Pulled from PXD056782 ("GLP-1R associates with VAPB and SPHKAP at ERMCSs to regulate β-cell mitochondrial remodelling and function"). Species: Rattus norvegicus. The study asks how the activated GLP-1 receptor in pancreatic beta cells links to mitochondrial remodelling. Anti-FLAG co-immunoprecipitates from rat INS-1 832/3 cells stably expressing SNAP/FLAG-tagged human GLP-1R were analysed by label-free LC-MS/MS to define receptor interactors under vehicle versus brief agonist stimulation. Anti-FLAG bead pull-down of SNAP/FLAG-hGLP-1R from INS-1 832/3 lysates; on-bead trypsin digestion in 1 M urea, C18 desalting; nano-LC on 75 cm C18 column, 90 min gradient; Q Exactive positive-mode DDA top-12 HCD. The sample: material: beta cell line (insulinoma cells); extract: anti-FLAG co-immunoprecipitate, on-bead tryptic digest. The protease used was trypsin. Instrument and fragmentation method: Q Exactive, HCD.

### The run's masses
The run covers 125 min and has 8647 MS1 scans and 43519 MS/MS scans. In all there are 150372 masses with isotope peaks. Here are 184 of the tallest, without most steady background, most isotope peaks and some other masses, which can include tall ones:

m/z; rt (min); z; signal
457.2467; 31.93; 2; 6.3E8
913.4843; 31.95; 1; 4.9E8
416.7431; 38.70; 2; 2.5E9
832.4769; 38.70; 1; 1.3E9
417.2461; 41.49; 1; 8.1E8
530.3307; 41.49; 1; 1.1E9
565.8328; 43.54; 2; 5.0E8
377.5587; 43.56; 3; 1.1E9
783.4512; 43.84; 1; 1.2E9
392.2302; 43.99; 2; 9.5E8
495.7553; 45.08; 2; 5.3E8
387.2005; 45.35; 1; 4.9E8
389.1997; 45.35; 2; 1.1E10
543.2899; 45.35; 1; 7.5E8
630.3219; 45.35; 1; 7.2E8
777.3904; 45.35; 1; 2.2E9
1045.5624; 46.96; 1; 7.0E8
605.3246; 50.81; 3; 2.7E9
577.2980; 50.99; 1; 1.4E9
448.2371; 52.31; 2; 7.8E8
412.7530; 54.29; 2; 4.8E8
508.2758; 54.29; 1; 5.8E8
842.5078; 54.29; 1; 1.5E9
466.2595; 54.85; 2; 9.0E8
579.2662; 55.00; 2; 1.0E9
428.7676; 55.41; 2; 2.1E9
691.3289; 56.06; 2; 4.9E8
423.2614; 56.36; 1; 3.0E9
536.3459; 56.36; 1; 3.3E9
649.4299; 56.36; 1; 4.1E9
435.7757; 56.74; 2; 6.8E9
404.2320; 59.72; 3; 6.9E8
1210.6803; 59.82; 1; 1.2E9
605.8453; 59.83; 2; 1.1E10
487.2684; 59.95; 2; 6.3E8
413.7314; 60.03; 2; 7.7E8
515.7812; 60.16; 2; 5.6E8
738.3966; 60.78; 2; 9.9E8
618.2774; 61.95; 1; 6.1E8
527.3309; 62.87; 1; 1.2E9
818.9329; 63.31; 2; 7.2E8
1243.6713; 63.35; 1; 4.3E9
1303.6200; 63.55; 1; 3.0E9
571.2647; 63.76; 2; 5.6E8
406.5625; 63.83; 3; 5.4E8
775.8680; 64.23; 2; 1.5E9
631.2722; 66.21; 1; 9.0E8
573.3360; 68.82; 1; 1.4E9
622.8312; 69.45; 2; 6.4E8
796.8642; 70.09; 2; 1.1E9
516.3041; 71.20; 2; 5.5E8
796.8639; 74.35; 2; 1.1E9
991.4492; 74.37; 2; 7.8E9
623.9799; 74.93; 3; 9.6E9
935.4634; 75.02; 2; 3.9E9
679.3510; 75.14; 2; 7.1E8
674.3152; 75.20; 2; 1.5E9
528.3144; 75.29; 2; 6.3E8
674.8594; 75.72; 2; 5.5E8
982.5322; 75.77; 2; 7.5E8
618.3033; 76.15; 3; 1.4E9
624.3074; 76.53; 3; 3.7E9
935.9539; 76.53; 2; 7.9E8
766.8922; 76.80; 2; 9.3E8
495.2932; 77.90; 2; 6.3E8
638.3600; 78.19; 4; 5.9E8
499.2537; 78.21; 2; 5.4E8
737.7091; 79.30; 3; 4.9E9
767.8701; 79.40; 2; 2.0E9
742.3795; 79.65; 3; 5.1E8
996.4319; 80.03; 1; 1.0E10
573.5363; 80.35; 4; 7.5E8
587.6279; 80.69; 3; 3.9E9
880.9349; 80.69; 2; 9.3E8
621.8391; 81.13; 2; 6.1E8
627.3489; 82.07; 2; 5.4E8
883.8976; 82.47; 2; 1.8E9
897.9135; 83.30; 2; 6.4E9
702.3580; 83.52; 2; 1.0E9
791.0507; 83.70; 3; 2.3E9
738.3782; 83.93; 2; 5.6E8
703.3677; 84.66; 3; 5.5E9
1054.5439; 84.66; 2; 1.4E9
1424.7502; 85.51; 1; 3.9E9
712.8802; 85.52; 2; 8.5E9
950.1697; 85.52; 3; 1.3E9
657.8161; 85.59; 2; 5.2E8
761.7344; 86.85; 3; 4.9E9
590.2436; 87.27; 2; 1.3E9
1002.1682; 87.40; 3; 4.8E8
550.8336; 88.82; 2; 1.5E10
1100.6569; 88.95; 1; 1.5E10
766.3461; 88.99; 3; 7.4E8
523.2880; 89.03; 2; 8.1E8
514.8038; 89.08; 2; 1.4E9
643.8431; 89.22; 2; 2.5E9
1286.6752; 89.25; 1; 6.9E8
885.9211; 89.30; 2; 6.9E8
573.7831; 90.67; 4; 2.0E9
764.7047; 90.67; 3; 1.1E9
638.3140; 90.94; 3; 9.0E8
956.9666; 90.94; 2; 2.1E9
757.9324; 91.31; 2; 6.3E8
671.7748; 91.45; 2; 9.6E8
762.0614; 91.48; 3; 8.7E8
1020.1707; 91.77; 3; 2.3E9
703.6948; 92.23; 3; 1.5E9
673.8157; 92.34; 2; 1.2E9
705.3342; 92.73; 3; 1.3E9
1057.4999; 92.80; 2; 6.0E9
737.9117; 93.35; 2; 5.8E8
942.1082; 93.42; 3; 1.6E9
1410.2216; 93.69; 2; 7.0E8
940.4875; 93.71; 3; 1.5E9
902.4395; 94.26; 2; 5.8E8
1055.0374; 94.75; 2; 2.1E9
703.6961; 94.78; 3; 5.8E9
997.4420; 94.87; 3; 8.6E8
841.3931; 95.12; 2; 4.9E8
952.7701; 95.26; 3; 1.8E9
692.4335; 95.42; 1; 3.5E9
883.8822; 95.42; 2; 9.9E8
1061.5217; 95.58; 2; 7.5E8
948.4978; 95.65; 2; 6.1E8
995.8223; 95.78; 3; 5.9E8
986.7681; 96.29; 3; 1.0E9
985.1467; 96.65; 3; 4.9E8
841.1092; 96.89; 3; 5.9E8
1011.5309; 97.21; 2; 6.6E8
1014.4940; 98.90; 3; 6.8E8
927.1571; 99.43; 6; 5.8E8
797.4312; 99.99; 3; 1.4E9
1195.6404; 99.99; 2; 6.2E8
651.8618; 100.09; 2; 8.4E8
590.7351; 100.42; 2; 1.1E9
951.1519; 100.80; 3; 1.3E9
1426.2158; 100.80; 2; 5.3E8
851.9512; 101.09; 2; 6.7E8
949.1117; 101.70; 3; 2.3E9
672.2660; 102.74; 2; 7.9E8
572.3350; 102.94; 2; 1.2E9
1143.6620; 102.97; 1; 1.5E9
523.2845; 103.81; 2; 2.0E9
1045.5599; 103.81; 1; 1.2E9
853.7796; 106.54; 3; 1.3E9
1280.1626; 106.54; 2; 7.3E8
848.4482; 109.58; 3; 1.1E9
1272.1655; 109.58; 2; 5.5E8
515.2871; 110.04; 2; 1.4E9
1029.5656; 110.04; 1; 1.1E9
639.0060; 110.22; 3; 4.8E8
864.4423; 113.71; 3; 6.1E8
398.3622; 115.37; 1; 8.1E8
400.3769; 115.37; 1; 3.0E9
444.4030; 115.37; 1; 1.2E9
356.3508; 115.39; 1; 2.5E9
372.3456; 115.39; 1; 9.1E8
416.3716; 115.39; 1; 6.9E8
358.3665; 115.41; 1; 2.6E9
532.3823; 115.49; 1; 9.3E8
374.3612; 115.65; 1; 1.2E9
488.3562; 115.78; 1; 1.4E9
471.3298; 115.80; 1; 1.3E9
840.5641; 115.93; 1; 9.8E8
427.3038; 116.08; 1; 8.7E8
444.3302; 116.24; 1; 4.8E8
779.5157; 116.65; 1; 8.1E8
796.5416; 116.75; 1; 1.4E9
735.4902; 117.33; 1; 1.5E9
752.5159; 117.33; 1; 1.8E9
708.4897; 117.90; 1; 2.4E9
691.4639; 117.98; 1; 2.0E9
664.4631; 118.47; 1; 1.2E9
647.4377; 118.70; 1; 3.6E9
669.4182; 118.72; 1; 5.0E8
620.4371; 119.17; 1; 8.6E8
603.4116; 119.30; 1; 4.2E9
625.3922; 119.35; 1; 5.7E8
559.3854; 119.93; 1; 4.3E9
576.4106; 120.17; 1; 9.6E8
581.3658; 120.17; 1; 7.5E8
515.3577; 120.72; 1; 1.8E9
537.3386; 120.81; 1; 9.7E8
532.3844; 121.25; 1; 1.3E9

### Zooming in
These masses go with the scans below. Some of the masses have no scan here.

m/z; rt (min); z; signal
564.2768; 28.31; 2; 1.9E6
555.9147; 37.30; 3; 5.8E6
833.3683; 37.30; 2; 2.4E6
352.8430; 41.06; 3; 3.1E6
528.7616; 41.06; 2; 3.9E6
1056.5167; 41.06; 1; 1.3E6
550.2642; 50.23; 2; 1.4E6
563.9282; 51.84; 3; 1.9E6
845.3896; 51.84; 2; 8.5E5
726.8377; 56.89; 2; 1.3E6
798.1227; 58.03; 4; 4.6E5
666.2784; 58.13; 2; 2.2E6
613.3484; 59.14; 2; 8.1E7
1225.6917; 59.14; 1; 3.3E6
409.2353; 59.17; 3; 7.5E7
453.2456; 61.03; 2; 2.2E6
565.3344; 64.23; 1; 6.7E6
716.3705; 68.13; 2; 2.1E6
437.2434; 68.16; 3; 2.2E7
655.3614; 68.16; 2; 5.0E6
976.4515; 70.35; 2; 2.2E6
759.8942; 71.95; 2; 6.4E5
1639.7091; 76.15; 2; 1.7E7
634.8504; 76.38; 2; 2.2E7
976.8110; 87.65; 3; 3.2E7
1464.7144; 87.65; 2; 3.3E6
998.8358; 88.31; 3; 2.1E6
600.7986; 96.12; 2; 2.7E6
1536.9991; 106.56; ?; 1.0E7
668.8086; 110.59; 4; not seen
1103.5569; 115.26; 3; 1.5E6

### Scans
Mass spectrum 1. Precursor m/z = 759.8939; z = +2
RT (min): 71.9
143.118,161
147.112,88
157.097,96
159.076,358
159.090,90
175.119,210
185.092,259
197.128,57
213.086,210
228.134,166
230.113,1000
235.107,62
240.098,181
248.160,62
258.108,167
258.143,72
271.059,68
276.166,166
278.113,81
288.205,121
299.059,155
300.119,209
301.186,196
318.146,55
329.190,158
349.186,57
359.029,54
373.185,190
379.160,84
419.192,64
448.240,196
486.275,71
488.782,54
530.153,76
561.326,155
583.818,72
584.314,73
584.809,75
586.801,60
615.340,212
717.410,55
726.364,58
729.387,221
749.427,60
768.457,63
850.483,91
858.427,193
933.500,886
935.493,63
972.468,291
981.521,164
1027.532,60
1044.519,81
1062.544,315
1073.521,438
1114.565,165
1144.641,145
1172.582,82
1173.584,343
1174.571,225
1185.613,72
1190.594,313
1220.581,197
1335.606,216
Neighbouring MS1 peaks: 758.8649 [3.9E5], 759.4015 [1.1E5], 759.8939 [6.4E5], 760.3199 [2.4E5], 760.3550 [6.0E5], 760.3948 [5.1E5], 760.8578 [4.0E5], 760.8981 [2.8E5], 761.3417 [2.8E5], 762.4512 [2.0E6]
Best candidate: SAAVQEPFQLATEK
Est. probability: 0.99
Fragment annotation: y1 = 147.112, y4 = 448.240, y5 = 561.326, y8 = 933.500, y9 = 1062.544, y10 = 1190.594, b2 = 159.076, b3 = 230.113, y2-H2O = 258.143, y10-H2O = 1172.582, y10-NH3 = 1173.584, y10-H2O(2+) = 586.801, int. PFQ = 373.185

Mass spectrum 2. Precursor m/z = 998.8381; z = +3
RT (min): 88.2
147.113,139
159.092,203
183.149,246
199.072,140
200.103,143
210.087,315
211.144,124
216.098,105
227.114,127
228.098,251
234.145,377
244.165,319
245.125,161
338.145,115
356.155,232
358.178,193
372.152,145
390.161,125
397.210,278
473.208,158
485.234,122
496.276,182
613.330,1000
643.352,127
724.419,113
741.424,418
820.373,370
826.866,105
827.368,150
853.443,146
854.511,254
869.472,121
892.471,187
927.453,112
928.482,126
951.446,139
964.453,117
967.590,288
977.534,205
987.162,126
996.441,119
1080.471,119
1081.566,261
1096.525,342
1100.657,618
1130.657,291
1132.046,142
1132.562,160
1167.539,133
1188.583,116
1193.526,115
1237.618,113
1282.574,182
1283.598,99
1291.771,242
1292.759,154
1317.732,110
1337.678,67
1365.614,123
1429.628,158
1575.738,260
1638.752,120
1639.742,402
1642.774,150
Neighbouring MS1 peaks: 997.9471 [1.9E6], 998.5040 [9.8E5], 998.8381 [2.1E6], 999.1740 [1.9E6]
Best candidate: SSEEALIAPPDAVAVDCKDPDDVVPVGQR picked at isotope +2
Est. probability: 0.60
Fragment annotation: y8 = 869.472, y10 = 1081.566, y21(2+) = 1096.525, y22(2+) = 1132.046, y23(2+) = 1188.583, b20-NH3(2+) = 996.441

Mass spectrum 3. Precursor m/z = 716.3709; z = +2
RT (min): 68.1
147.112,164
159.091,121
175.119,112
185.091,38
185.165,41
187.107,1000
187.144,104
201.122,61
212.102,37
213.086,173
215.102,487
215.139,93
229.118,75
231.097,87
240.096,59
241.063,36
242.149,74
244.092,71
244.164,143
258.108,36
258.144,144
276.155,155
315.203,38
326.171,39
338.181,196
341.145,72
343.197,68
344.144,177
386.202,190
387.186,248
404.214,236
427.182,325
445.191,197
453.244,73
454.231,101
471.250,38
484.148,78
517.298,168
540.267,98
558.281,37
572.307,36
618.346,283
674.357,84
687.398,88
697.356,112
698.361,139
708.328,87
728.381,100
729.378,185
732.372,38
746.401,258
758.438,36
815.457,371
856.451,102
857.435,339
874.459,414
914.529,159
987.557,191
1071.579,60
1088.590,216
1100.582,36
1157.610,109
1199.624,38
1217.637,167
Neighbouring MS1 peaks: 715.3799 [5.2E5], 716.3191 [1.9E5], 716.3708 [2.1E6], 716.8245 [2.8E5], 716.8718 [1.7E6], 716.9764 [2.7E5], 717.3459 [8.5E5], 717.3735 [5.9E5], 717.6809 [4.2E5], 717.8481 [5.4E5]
Best candidate: DVETLQQTIQEK
Est. probability: 0.99
Fragment annotation: y1 = 147.112, y2 = 276.155, y3 = 404.214, y4 = 517.298, y5 = 618.346, y6 = 746.401, y7 = 874.459, y8 = 987.557, y9 = 1088.590, y10 = 1217.637, b2 = 215.102, b3 = 344.144, b4 = 445.191, b5 = 558.281, y2-H2O = 258.144, y3-H2O = 386.202, y3-NH3 = 387.186, y6-NH3 = 729.378, y7-H2O = 856.451, y7-NH3 = 857.435, y9-NH3 = 1071.579, y10-H2O = 1199.624, b4-H2O = 427.182, b5-H2O = 540.267, a2 = 187.107, int. TL-CO = 187.144, int. VE-CO = 201.122, int. ET-H2O = 213.086, int. TL = 215.139, int. VE = 229.118, int. ET = 231.097, int. QE-H2O = 240.096, int. LQ = 242.149, int. QE = 258.108, int. TLQ = 343.197

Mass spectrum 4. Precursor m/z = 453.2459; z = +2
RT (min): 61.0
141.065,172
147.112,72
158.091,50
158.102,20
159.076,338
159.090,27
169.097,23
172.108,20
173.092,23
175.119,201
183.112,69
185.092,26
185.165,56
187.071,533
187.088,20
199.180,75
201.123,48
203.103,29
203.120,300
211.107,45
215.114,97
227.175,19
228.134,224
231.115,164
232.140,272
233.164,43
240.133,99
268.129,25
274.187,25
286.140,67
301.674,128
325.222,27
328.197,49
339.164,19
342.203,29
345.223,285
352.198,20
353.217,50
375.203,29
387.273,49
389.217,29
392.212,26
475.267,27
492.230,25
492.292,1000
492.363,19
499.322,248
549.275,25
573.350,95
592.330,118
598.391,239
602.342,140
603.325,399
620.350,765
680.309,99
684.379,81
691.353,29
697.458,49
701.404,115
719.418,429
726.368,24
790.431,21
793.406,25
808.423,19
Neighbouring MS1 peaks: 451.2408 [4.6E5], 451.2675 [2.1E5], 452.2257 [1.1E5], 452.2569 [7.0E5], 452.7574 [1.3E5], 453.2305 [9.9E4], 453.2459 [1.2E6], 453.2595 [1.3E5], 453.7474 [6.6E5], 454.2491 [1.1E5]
Best candidate: GEVQFLGR
Est. probability: 0.99
Fragment annotation: y1 = 175.119, y2 = 232.140, y3 = 345.223, y4 = 492.292, y5 = 620.350, y6 = 719.418, b2 = 187.071, b3 = 286.140, y1-NH3 = 158.091, y2-NH3 = 215.114, y3-NH3 = 328.197, y4-NH3 = 475.267, y5-NH3 = 603.325, b3-H2O = 268.129, a2 = 159.076, int. VQ = 228.134, int. VQF = 375.203, int. QFL = 389.217

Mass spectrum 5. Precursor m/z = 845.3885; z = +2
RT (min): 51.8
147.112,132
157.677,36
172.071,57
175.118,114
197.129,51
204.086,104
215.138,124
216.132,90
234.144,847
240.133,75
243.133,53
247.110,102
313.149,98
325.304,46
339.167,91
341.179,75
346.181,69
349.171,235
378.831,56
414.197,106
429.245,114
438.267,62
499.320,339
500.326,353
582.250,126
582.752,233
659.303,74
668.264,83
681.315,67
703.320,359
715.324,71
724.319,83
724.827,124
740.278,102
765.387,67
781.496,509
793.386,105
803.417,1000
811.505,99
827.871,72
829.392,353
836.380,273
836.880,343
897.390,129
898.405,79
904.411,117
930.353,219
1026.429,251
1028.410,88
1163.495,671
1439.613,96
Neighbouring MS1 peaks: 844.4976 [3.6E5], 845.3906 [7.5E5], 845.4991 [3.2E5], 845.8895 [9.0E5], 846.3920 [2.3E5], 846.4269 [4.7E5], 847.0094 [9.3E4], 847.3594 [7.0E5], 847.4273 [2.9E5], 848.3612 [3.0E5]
Best candidate: EINGIHEESNAFDSK
Est. probability: 0.99
Fragment annotation: y1 = 147.112, y2 = 234.144, y3 = 349.171, y6 = 681.315, y8 = 897.390, y9 = 1026.429, y10 = 1163.495, y10(2+) = 582.250, y13(2+) = 724.319, b2 = 243.133, b4 = 414.197, b7 = 793.386, y2-H2O = 216.132, y13-H2O(2+) = 715.324, b3-H2O = 339.167, b8-H2O = 904.411, b13-NH3 = 1439.613, a2 = 215.138, a7 = 765.387, parent-H2O(2+) = 836.380, parent-NH3(2+) = 836.880, int. NG = 172.071, y13(2+) 13C = 724.827

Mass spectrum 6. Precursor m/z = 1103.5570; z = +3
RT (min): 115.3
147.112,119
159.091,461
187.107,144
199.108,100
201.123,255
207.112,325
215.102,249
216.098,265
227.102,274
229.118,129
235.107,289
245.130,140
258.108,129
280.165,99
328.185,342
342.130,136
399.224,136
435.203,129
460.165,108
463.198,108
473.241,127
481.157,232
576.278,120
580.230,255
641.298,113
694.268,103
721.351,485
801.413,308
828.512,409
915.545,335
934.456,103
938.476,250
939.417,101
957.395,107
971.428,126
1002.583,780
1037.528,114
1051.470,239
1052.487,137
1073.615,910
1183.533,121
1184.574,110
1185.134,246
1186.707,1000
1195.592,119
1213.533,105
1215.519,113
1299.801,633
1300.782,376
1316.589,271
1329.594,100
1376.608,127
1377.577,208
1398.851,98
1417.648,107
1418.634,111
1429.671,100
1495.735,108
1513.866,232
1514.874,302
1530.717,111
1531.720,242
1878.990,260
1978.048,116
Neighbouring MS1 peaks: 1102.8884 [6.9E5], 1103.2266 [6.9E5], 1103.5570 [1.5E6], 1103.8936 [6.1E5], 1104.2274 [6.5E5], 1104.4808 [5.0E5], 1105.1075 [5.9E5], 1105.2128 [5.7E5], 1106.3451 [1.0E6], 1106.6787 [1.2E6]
Best candidate: YASQEDMIIMFVDSYDVILASSPTELLKK picked at isotope +2
Est. probability: 0.99
Fragment annotation: y1 = 147.112, y7 = 828.512, y8 = 915.545, y9 = 1002.583, y10 = 1073.615, y11 = 1186.707, y12 = 1299.801, y13 = 1398.851, y14 = 1513.866, y17 = 1878.990, y18 = 1978.048, y21(2+) = 1185.134, b2 = 235.107, b6 = 694.268, b9 = 1051.470, b11 = 1329.594, a2 = 207.112, int. VD-CO = 187.107, int. PT = 199.108, int. VD = 215.102, int. SQ = 216.098, int. MI = 245.130, int. QE = 258.108, int. DVI = 328.185, int. SQED = 460.165, int. DMII = 473.241, int. DSYD = 481.157, y14 13C = 1514.874

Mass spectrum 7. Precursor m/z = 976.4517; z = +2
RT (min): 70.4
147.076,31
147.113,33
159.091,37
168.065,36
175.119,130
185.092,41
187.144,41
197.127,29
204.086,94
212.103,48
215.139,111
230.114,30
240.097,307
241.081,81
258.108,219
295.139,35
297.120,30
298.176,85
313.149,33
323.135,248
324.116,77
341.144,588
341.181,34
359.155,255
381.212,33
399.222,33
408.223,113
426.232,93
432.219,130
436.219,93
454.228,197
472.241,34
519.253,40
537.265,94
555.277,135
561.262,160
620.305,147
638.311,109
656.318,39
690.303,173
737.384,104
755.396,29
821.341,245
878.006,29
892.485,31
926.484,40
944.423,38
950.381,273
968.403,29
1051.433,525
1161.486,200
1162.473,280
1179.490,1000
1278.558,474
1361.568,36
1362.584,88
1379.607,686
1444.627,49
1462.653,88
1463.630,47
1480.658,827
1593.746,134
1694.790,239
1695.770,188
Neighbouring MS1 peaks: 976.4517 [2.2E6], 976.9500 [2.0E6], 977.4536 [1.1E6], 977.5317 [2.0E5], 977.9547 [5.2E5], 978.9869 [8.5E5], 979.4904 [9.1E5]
Best candidate: EQTLTTVQTEMEEQER
Est. probability: 0.99
Fragment annotation: y1 = 175.119, y3 = 432.219, y4 = 561.262, y5 = 690.303, y6 = 821.341, y7 = 950.381, y8 = 1051.433, y9 = 1179.490, y10 = 1278.558, y11 = 1379.607, y12 = 1480.658, y13 = 1593.746, y14 = 1694.790, b2 = 258.108, b3 = 359.155, b4 = 472.241, y9-H2O = 1161.486, y9-NH3 = 1162.473, y11-NH3 = 1362.584, y12-H2O = 1462.653, y12-NH3 = 1463.630, b2-H2O = 240.097, b2-NH3 = 241.081, b3-H2O = 341.144, b4-H2O = 454.228, b5-H2O = 555.277, b6-H2O = 656.318, b7-H2O = 755.396, a2 = 230.114, int. TL-CO = 187.144, int. TL-H2O = 197.127, int. TL = 215.139

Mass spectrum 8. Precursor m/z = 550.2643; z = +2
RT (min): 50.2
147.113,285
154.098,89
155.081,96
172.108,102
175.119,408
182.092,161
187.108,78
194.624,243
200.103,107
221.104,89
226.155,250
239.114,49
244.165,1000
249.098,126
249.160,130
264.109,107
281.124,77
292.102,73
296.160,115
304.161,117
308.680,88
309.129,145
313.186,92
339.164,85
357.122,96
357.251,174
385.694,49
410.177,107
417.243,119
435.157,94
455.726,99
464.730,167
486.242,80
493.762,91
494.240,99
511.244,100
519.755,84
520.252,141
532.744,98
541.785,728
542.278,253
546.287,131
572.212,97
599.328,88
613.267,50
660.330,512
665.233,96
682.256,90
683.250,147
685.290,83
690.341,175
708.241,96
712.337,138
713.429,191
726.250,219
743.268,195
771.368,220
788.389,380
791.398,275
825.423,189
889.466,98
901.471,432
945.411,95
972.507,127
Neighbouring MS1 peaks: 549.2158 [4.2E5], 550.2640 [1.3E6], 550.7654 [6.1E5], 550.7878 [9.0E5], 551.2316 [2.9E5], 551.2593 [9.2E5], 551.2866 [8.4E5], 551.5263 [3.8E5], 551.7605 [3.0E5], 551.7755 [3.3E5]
Best candidate: [Carbamyl]-QHTSMDLPK
Est. probability: 0.85
Fragment annotation: y1 = 147.113, y2 = 244.165, y3 = 357.251, y6 = 690.341, y7 = 791.398, y8(2+) = 464.730, b2 = 309.129, b3 = 410.177, b6 = 743.268, y2-H2O = 226.155, y8-H2O(2+) = 455.726, b2-NH3 = 292.102, b6-NH3 = 726.250

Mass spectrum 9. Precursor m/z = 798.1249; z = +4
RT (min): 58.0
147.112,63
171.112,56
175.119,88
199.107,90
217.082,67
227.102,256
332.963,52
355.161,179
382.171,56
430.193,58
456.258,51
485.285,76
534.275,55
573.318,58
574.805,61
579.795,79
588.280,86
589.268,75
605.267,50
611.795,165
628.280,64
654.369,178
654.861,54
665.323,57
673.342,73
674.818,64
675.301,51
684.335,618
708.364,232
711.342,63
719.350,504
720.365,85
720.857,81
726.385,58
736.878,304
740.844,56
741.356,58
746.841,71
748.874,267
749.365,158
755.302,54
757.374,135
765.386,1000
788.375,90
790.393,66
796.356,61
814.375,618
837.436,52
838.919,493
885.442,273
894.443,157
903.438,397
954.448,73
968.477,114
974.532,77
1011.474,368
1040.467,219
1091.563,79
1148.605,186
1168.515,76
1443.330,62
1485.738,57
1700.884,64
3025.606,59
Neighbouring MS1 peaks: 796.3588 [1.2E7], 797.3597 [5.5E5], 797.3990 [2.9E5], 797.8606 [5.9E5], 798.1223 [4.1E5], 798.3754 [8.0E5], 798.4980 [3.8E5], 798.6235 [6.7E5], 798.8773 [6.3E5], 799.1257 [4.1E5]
Best candidate: KGWSEPEPEQSEEFGGGTVTQTESPRPSR
Est. probability: 0.90
Fragment annotation: y1 = 175.119, y10(2+) = 579.795, y13(2+) = 708.364, y14(2+) = 736.878, y15(2+) = 765.386, y16(2+) = 838.919, y17(2+) = 903.438, y19(2+) = 1011.474, b5 = 588.280, b7 = 814.375, b9 = 1040.467, b10 = 1168.515, b11(2+) = 628.280, y17-H2O(2+) = 894.443, b7-H2O = 796.356, int. EP-CO = 199.107, int. SE = 217.082, int. EP = 227.102, int. PEQ = 355.161

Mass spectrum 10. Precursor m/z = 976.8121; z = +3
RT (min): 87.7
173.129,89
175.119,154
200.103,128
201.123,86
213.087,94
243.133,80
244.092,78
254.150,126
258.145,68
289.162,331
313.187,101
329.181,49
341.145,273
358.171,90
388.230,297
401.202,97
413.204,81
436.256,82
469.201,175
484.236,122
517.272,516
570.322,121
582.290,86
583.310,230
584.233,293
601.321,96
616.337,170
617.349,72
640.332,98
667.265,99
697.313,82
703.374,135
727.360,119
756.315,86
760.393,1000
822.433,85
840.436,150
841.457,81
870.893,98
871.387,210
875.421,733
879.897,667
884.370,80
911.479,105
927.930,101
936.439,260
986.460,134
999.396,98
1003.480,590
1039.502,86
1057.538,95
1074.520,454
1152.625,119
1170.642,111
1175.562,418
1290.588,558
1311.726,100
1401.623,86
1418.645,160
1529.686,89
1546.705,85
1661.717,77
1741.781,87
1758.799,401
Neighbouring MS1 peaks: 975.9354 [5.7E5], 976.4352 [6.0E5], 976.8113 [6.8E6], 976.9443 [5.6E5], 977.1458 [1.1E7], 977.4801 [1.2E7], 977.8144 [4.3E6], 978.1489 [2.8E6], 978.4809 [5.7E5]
Best candidate: ASLETVGSLAQLPDQQDTAQDGSVEVNR
Est. probability: 0.99
Fragment annotation: y1 = 175.119, y2 = 289.162, y3 = 388.230, y4 = 517.272, y5 = 616.337, y6 = 703.374, y7 = 760.393, y8 = 875.421, y9 = 1003.480, y10 = 1074.520, y11 = 1175.562, y12 = 1290.588, y13 = 1418.645, y14 = 1546.705, y16 = 1758.799, y16(2+) = 879.897, y17(2+) = 936.439, b4 = 401.202, b6 = 601.321, b12 = 1170.642, y9-NH3 = 986.460, y13-NH3 = 1401.623, y14-NH3 = 1529.686, y16-H2O(2+) = 870.893, y16-NH3(2+) = 871.387, y17-NH3(2+) = 927.930, b3-H2O = 254.150, b5-H2O = 484.236, b6-H2O = 583.310, b7-H2O = 640.332, b8-H2O = 727.360, b9-H2O = 840.436, b10-H2O = 911.479, b12-H2O = 1152.625, int. SL-CO = 173.129, int. AQ = 200.103, int. SL = 201.123, int. PD = 213.087, int. LE = 243.133, int. DQ = 244.092, int. TVG = 258.145, int. LAQ = 313.187, int. GSLA = 329.181, int. PDQ = 341.145, int. PDQQ = 469.201, int. PDQQD = 584.233

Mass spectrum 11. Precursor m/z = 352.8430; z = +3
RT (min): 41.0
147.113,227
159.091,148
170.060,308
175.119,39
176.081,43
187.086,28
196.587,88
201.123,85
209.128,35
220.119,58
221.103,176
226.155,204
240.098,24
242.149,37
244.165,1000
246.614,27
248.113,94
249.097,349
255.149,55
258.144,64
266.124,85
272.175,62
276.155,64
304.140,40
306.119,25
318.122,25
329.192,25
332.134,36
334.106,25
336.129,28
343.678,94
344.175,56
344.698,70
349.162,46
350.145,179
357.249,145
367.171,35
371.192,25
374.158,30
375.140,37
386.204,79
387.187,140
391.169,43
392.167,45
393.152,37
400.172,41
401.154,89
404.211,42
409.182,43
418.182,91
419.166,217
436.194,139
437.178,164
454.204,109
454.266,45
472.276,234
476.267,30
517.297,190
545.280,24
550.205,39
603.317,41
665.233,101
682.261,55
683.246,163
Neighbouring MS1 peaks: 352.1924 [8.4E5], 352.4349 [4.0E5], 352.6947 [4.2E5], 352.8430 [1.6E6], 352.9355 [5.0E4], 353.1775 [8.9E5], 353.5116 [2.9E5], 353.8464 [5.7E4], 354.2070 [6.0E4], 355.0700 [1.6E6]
Relative to scan 8, this peptide measures about 43.01 Da lighter. Recurring here: that scan's y1, y2 and y3. Moved by the same mass: that scan's b2 to 266.124, b3 to 367.171.
Best candidate: QHTSMDLPK
Est. probability: 0.99
Fragment annotation: y1 = 147.113, y2 = 244.165, y3 = 357.249, y4 = 472.276, y5 = 603.317, b2 = 266.124, b3 = 367.171, b4 = 454.204, y2-H2O = 226.155, y4-H2O = 454.266, b2-H2O = 248.113, b2-NH3 = 249.097, b3-H2O = 349.162, b3-NH3 = 350.145, b4-H2O = 436.194, b4-NH3 = 437.178, b6-H2O = 682.261, b6-NH3 = 683.246, int. SMD = 334.106

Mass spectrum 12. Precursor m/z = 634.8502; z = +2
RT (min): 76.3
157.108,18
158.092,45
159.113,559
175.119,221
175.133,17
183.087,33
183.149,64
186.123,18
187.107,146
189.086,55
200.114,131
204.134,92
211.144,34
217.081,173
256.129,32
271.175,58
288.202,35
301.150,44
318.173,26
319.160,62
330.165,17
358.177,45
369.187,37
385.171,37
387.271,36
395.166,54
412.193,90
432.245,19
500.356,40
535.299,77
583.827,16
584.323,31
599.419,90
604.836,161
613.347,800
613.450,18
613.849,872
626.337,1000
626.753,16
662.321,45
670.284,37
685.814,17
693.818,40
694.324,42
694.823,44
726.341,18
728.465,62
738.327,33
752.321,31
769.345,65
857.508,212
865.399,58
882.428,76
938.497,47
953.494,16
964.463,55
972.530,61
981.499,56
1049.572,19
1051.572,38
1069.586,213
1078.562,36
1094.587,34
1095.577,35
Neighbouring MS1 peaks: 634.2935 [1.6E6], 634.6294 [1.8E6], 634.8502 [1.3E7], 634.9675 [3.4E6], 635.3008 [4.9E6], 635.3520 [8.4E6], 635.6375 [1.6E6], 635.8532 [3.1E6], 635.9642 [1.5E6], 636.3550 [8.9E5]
Best candidate: [Carbamyl]-RPDEEVLVLR
Est. probability: 0.85
Fragment annotation: y1 = 175.119, y2 = 288.202, y3 = 387.271, y4 = 500.356, y5 = 599.419, y6 = 728.465, y7 = 857.508, y8 = 972.530, y9 = 1069.586, y9(2+) = 535.299, b1 = 200.114, b3 = 412.193, b5 = 670.284, b6 = 769.345, b6(2+) = 385.171, b7 = 882.428, b8 = 981.499, b9 = 1094.587, y1-H2O = 157.108, y1-NH3 = 158.092, y2-NH3 = 271.175, y9-H2O = 1051.572, b3-NH3 = 395.166, b6-NH3 = 752.321, b7-NH3 = 865.399, b8-NH3 = 964.463, parent-NH3(2+) = 626.337

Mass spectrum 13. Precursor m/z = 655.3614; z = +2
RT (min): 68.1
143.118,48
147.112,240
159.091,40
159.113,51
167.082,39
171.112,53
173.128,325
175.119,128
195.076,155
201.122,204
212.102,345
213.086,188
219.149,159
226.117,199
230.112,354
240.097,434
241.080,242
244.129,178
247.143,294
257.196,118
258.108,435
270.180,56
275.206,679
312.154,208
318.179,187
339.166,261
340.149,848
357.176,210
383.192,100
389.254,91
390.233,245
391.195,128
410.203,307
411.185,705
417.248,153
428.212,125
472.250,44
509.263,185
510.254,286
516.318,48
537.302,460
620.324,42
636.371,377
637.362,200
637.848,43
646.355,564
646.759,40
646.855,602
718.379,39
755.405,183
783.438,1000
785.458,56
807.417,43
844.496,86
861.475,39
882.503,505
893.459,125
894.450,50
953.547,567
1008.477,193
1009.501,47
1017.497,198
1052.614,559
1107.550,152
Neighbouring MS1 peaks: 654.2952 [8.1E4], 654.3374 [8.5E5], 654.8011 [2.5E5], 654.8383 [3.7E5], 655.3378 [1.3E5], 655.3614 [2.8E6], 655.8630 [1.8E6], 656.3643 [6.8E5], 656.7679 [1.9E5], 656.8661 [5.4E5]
Best candidate: QEVAVFVFDKK
Est. probability: 0.99
Fragment annotation: y1 = 147.112, y2 = 275.206, y3 = 390.233, y4 = 537.302, y5 = 636.371, y6 = 783.438, y7 = 882.503, y8 = 953.547, y9 = 1052.614, b2 = 258.108, b3 = 357.176, b4 = 428.212, y2-H2O = 257.196, b2-H2O = 240.097, b2-NH3 = 241.080, b3-H2O = 339.166, b3-NH3 = 340.149, b4-H2O = 410.203, b4-NH3 = 411.185, b5-NH3 = 510.254, b7-H2O = 755.405, b9-H2O = 1017.497, a2 = 230.112, parent-H2O(2+) = 646.355, int. VA-CO = 143.118, int. VA = 171.112, int. VF-CO = 219.149, int. DK = 244.129, int. VF = 247.143, int. VAV = 270.180, int. AVF = 318.179, int. FDK = 391.195, int. VAVF = 417.248, parent-H2O(2+) 13C = 646.855

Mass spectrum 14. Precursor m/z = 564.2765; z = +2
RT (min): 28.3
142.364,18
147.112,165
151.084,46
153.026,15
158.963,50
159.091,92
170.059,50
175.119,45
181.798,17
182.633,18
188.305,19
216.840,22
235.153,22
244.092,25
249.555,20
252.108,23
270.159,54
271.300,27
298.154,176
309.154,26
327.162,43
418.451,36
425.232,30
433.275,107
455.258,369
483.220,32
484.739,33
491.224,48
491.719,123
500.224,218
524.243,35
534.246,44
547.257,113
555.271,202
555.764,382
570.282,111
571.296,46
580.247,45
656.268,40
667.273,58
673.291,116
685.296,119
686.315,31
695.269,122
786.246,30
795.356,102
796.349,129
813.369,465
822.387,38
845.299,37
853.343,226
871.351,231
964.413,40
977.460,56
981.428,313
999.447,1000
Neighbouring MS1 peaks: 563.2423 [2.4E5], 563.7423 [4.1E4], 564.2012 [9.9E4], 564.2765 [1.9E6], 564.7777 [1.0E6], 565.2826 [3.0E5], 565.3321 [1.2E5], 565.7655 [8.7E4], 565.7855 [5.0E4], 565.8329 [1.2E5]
Best candidate: KWQDDTGKK with a sodium ion in place of a proton (+21.982 Da) (unlocalised)
Est. probability: 0.90
Fragment annotation: y1 = 147.112, y4 = 433.275, y5 = 570.282, y7 = 813.369, y8 = 999.447, y8(2+) = 500.224, b5 = 695.269, b7 = 853.343, b8 = 981.428, b8(2+) = 491.224, y7-H2O = 795.356, y7-NH3 = 796.349, y8-NH3(2+) = 491.719, b2-NH3 = 298.154, b3-H2O = 425.232, b8-NH3 = 964.413, a5 = 667.273, parent-H2O(2+) = 555.271, parent-NH3(2+) = 555.764, int. QD = 244.092, Imm-W = 159.091

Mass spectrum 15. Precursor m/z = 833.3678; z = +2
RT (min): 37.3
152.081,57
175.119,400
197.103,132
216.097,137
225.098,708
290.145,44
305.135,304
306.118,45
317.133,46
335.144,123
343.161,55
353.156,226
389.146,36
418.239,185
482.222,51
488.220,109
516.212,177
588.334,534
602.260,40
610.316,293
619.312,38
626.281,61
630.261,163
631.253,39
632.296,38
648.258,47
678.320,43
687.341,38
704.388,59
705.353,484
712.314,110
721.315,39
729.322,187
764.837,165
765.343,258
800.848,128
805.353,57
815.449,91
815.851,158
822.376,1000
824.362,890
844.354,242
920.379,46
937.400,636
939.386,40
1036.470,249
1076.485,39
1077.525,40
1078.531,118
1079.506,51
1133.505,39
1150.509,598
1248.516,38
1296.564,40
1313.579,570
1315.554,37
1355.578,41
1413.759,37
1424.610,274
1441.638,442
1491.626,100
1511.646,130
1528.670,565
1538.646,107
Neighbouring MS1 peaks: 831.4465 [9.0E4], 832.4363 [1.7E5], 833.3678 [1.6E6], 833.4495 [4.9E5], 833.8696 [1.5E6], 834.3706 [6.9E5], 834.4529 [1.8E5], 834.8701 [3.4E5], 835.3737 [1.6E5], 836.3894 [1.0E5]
Best candidate: HSQYNVDGSMEKDR
Est. probability: 0.99
Fragment annotation: y1 = 175.119, y2 = 290.145, y3 = 418.239, y5 = 678.320, y6 = 765.343, y7 = 822.376, y8 = 937.400, y9 = 1036.470, y10 = 1150.509, y11 = 1313.579, y12 = 1441.638, y12(2+) = 721.315, y13 = 1528.670, y13(2+) = 764.837, b2 = 225.098, b3 = 353.156, b4 = 516.212, b5 = 630.261, b6 = 729.322, b7 = 844.354, b13 = 1491.626, y7-NH3 = 805.353, y8-NH3 = 920.379, y11-NH3 = 1296.564, y12-NH3 = 1424.610, y13-NH3 = 1511.646, b3-H2O = 335.144, b6-NH3 = 712.314, a2 = 197.103, a4 = 488.220, parent-H2O(2+) = 824.362, int. SQ = 216.097

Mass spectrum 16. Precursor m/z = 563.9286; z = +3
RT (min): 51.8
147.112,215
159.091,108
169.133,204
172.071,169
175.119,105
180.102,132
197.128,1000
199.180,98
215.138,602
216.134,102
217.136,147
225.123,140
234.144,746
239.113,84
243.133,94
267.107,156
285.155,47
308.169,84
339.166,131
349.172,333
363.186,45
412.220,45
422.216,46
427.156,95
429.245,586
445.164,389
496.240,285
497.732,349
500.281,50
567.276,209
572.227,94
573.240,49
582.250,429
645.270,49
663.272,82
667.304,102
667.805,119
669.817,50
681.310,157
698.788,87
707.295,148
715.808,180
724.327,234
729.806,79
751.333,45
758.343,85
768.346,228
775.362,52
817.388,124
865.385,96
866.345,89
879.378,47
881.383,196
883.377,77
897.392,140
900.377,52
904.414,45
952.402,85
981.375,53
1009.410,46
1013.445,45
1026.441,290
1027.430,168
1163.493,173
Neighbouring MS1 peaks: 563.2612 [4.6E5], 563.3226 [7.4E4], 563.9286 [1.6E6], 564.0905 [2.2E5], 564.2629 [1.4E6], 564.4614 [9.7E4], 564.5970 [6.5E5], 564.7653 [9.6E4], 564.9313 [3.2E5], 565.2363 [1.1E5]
Same neutral mass as scan 5, at another charge and at about the same time. Shared peaks include that scan's y1, y2, y3, y8, y9, y10, y10(2+) and y13(2+).
Best candidate: EINGIHEESNAFDSK
Est. probability: 0.99
Fragment annotation: y1 = 147.112, y2 = 234.144, y3 = 349.172, y4 = 496.240, y5 = 567.276, y7 = 768.346, y8 = 897.392, y9 = 1026.441, y10 = 1163.493, y10(2+) = 582.250, y12(2+) = 667.304, y13(2+) = 724.327, b2 = 243.133, y2-H2O = 216.134, y8-H2O = 879.378, y9-NH3 = 1009.410, y10-H2O(2+) = 573.240, y13-NH3(2+) = 715.808, b2-H2O = 225.123, b3-H2O = 339.166, b8-H2O = 904.414, a2 = 215.138, int. NG = 172.071, int. HE-CO = 239.113, int. HE = 267.107, int. ING = 285.155, int. GIH = 308.169, int. NGIH = 422.216, y12(2+) 13C = 667.805

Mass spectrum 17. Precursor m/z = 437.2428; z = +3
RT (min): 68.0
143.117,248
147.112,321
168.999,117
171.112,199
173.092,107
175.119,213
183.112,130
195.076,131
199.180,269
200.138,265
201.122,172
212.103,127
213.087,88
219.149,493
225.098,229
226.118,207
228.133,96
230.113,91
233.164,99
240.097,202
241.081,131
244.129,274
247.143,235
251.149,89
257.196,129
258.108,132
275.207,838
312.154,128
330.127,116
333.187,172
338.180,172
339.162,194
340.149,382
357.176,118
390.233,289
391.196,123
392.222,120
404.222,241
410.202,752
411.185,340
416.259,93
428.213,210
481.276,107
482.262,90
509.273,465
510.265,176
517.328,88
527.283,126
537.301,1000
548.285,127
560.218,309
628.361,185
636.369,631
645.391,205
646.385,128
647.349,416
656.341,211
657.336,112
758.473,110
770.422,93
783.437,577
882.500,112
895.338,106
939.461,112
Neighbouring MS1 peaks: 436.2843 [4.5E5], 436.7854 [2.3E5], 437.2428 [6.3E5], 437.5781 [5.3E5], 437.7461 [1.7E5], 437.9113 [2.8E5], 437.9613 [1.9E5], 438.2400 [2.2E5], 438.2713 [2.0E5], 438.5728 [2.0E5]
Same neutral mass as scan 13, at another charge and at about the same time. The peaks in common include that scan's b4, y1, y2, y3, y4, y5, y6 and y7.
Best candidate: QEVAVFVFDKK
Est. probability: 0.99
Fragment annotation: y1 = 147.112, y2 = 275.207, y3 = 390.233, y4 = 537.301, y5 = 636.369, y6 = 783.437, y6(2+) = 392.222, y7 = 882.500, b2 = 258.108, b3 = 357.176, b4 = 428.213, b5 = 527.283, y2-H2O = 257.196, b2-H2O = 240.097, b2-NH3 = 241.081, b3-H2O = 339.162, b3-NH3 = 340.149, b4-H2O = 410.202, b4-NH3 = 411.185, b5-H2O = 509.273, b6-H2O = 656.341, a2 = 230.113, int. VA-CO = 143.117, int. VA = 171.112, int. VF-CO = 219.149, int. DK = 244.129, int. VF = 247.143, int. FDK = 391.196

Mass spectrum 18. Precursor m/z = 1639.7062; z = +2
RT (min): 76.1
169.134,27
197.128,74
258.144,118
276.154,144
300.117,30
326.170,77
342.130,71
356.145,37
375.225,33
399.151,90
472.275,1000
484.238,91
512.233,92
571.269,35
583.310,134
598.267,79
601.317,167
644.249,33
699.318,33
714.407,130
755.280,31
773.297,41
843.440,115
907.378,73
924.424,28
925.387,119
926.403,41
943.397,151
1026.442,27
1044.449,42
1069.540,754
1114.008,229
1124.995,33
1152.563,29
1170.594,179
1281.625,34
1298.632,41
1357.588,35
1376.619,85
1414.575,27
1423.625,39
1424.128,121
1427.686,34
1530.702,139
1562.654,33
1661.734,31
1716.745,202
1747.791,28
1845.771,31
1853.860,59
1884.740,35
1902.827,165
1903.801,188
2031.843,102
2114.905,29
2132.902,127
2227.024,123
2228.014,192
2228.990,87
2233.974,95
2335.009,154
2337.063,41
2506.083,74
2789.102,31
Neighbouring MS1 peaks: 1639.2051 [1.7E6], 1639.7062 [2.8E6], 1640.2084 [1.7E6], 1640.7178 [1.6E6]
Best candidate: GSAESPDEGITTTEGEGECEQTPEELEPVEK picked at isotope +1
Est. probability: 0.99
Fragment annotation: y2 = 276.154, y3 = 375.225, y4 = 472.275, y5 = 601.317, y6 = 714.407, y7 = 843.440, y9 = 1069.540, y10 = 1170.594, y11 = 1298.632, y12 = 1427.686, y13 = 1530.702, y15 = 1716.745, y16 = 1845.771, y17 = 1902.827, y18 = 2031.843, y19 = 2132.902, y20 = 2233.974, y21 = 2335.009, y26(2+) = 1423.625, b7 = 644.249, b8 = 773.297, b10 = 943.397, b11 = 1044.449, y2-H2O = 258.144, y5-H2O = 583.310, y10-H2O = 1152.563, y11-NH3 = 1281.625, y19-H2O = 2114.905, b8-H2O = 755.280, b10-H2O = 925.387, b11-H2O = 1026.442, b14-H2O = 1357.588, b15-H2O = 1414.575, b27-NH3 = 2789.102, int. PV-CO = 169.134, int. PV = 197.128, int. SPD = 300.117, int. EPV = 326.170, int. PDE = 342.130, int. PEE = 356.145, int. PDEG = 399.151, int. PDEGI = 512.233, int. PEELE = 598.267, y26(2+) 13C = 1424.128

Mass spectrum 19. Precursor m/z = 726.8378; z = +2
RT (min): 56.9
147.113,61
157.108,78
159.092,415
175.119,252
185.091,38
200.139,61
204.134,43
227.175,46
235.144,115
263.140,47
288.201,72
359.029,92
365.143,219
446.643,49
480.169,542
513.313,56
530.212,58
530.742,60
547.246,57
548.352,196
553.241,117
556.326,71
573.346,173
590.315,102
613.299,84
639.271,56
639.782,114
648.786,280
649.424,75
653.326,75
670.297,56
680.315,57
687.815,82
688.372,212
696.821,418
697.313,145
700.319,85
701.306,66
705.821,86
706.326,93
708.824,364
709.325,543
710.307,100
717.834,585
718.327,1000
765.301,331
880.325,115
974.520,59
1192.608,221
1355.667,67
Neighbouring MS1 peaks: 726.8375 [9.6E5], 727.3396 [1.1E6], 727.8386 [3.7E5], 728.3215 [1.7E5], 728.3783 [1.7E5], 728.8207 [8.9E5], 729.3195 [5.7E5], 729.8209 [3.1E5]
Best candidate: NLDDGIDDERLR and a sodium ion in place of a proton (+21.982 Da), position not fixed by the fragments
Est. probability: 0.90
Fragment annotation: y1 = 175.119, y2 = 288.201, y4 = 573.346, y5 = 688.372, b3 = 365.143, b4 = 480.169, b7 = 765.301, b8 = 880.325, b11(2+) = 639.782, y1-H2O = 157.108, a2 = 200.139, parent-H2O(2+) = 717.834, parent-NH3(2+) = 718.327

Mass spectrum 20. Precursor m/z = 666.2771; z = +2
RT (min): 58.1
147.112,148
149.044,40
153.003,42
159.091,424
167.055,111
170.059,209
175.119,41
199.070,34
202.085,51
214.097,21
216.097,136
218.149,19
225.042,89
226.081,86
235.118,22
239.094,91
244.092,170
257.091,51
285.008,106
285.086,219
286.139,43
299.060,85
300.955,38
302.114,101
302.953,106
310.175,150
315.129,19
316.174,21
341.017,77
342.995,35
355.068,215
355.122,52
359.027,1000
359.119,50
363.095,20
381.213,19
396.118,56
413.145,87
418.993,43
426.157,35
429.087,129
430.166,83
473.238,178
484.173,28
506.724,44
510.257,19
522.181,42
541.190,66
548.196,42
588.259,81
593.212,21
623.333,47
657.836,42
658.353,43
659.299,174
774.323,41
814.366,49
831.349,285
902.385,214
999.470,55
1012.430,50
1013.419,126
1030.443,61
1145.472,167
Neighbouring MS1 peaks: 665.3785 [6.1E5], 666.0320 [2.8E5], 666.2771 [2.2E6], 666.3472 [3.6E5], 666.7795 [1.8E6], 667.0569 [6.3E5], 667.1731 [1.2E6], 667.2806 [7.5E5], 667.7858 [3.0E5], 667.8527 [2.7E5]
Best candidate: WDQAGDADYYK
Est. probability: 0.90
Fragment annotation: y1 = 147.112, y2 = 310.175, y3 = 473.238, y4 = 588.259, y5 = 659.299, y6 = 774.323, y7 = 831.349, y8 = 902.385, y9 = 1030.443, y10 = 1145.472, b2 = 302.114, b3 = 430.166, y9-H2O = 1012.430, y9-NH3 = 1013.419, y9-H2O(2+) = 506.724, b3-NH3 = 413.145, int. AGD = 244.092, int. DQA = 315.129, int. GDAD = 359.119, Imm-W = 159.091

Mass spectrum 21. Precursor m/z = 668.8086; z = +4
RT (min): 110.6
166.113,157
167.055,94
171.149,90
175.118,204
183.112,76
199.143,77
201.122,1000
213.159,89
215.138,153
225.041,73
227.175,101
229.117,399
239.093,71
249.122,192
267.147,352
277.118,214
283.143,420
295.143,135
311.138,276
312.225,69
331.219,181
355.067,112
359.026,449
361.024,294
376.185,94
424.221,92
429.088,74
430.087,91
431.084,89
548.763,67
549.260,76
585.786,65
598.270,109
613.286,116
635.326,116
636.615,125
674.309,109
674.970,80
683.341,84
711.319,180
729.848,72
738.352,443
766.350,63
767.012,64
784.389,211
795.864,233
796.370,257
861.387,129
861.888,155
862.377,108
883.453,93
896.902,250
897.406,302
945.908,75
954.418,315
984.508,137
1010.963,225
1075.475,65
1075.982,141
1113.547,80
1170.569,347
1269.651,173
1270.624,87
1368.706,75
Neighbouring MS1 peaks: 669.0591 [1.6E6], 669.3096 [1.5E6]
Best candidate: DLFFELDAMDHLESFIAECDRR
Est. probability: 0.99
Fragment annotation: y1 = 175.118, y2 = 331.219, y2(2+) = 166.113, y4 = 549.260, y9(2+) = 548.763, y10(2+) = 613.286, y12(2+) = 738.352, y13(2+) = 795.864, y14(2+) = 861.387, y15(2+) = 896.902, y15(3+) = 598.270, y16(2+) = 954.418, y16(3+) = 636.615, y17(2+) = 1010.963, y17(3+) = 674.309, y18(2+) = 1075.475, y19(3+) = 766.350, b2 = 229.117, b3 = 376.185, y12-NH3(2+) = 729.848, y16-NH3(2+) = 945.908, a2 = 201.122, int. FE-CO = 249.122, int. FF-CO = 267.147, int. FE = 277.118, int. FF = 295.143, y13(2+) 13C = 796.370, y14(2+) 13C = 861.888, y15(2+) 13C = 897.406, y18(2+) 13C = 1075.982

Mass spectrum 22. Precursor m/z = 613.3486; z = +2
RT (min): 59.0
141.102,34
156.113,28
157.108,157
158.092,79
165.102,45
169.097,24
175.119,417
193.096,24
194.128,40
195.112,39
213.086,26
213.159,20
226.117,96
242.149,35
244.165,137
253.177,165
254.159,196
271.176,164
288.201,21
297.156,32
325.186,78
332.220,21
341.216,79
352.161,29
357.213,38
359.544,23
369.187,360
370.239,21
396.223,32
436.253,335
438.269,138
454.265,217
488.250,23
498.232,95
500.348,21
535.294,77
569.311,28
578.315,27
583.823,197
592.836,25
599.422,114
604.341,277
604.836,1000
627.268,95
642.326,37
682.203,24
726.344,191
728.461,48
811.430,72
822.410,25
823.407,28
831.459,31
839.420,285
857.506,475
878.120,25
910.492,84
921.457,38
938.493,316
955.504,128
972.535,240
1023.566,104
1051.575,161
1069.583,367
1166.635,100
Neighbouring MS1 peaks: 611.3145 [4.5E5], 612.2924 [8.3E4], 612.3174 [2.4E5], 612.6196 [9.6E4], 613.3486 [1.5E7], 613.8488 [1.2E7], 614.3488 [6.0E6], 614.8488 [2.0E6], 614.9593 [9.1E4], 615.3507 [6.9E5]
Against scan 12, this peptide measures about 43.00 Da lighter. Shared peaks include that scan's y2, y4, y5, y6, y7, y8, y9 and y9(2+). Shifted by that mass: that scan's b3 to 369.187, b5 to 627.268, b6 to 726.344, b7 to 839.420, b8 to 938.493.
Best candidate: RPDEEVLVLR
Est. probability: 0.99
Fragment annotation: y1 = 175.119, y2 = 288.201, y4 = 500.348, y5 = 599.422, y6 = 728.461, y7 = 857.506, y8 = 972.535, y9 = 1069.583, y9(2+) = 535.294, b2 = 254.159, b3 = 369.187, b4 = 498.232, b5 = 627.268, b6 = 726.344, b7 = 839.420, b8 = 938.493, b9 = 1051.575, y1-H2O = 157.108, y1-NH3 = 158.092, y2-NH3 = 271.176, y3-NH3 = 370.239, y8-NH3 = 955.504, b3-NH3 = 352.161, b7-NH3 = 822.410, b8-NH3 = 921.457, a7 = 811.430, a8 = 910.492, parent-H2O(2+) = 604.341, parent-NH3(2+) = 604.836, int. PD = 213.086, int. VL = 213.159

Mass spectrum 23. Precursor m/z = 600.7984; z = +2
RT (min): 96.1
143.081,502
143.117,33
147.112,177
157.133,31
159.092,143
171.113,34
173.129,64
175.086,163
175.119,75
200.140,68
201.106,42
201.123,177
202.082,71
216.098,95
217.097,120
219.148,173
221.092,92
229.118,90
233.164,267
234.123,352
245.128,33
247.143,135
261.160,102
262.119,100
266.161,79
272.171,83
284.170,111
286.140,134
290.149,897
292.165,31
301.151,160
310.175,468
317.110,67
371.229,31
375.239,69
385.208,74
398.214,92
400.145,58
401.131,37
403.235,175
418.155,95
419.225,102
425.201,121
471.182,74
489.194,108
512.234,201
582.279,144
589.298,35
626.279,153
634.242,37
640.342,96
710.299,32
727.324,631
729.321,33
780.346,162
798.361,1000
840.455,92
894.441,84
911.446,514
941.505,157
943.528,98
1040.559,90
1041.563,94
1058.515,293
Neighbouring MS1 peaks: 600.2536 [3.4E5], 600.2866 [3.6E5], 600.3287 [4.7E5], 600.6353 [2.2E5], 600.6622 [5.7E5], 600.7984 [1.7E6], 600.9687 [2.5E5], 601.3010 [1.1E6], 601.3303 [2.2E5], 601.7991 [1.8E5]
Best candidate: [Carbamyl]-VFLATNSDYK
Est. probability: 0.90
Fragment annotation: y1 = 147.112, y2 = 310.175, y3 = 425.201, y4 = 512.234, y5 = 626.279, y6 = 727.324, y7 = 798.361, y8 = 911.446, y9 = 1058.515, b1 = 143.081, b2 = 290.149, b3 = 403.235, y2-H2O = 292.165, y6-NH3 = 710.299, y7-H2O = 780.346, a3 = 375.239, int. NS = 202.082, int. TN = 216.098, int. FL-CO = 233.164, int. FL = 261.160, int. NSD = 317.110, int. TNSD = 418.155

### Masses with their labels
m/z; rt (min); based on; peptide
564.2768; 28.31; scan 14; KWQDDTGKK with a sodium ion in place of a proton (+21.982 Da); the site is not settled
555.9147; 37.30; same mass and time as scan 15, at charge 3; HSQYNVDGSMEKDR
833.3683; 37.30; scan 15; HSQYNVDGSMEKDR
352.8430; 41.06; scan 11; QHTSMDLPK
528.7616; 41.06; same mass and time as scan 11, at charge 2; QHTSMDLPK
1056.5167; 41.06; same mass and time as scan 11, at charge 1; QHTSMDLPK
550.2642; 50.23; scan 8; [Carbamyl]-QHTSMDLPK
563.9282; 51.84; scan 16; EINGIHEESNAFDSK
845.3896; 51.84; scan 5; EINGIHEESNAFDSK
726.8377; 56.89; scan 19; NLDDGIDDERLR, carrying a sodium ion in place of a proton (+21.982 Da) at an undetermined site
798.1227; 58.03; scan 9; KGWSEPEPEQSEEFGGGTVTQTESPRPSR
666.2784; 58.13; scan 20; WDQAGDADYYK
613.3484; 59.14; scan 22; RPDEEVLVLR
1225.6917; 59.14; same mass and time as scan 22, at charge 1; RPDEEVLVLR
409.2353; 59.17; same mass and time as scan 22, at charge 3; RPDEEVLVLR
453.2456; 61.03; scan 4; GEVQFLGR
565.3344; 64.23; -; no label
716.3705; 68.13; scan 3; DVETLQQTIQEK
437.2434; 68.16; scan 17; QEVAVFVFDKK
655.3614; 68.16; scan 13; QEVAVFVFDKK
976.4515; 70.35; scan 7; EQTLTTVQTEMEEQER
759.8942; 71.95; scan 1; SAAVQEPFQLATEK
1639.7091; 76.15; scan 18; GSAESPDEGITTTEGEGECEQTPEELEPVEK picked at isotope +1
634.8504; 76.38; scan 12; [Carbamyl]-RPDEEVLVLR
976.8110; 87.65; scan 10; ASLETVGSLAQLPDQQDTAQDGSVEVNR
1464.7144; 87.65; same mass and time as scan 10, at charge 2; ASLETVGSLAQLPDQQDTAQDGSVEVNR
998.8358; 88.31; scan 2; SSEEALIAPPDAVAVDCKDPDDVVPVGQR picked at isotope +2 (uncertain)
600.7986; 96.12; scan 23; [Carbamyl]-VFLATNSDYK
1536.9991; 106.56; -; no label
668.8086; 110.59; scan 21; DLFFELDAMDHLESFIAECDRR
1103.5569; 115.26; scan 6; YASQEDMIIMFVDSYDVILASSPTELLKK picked at isotope +2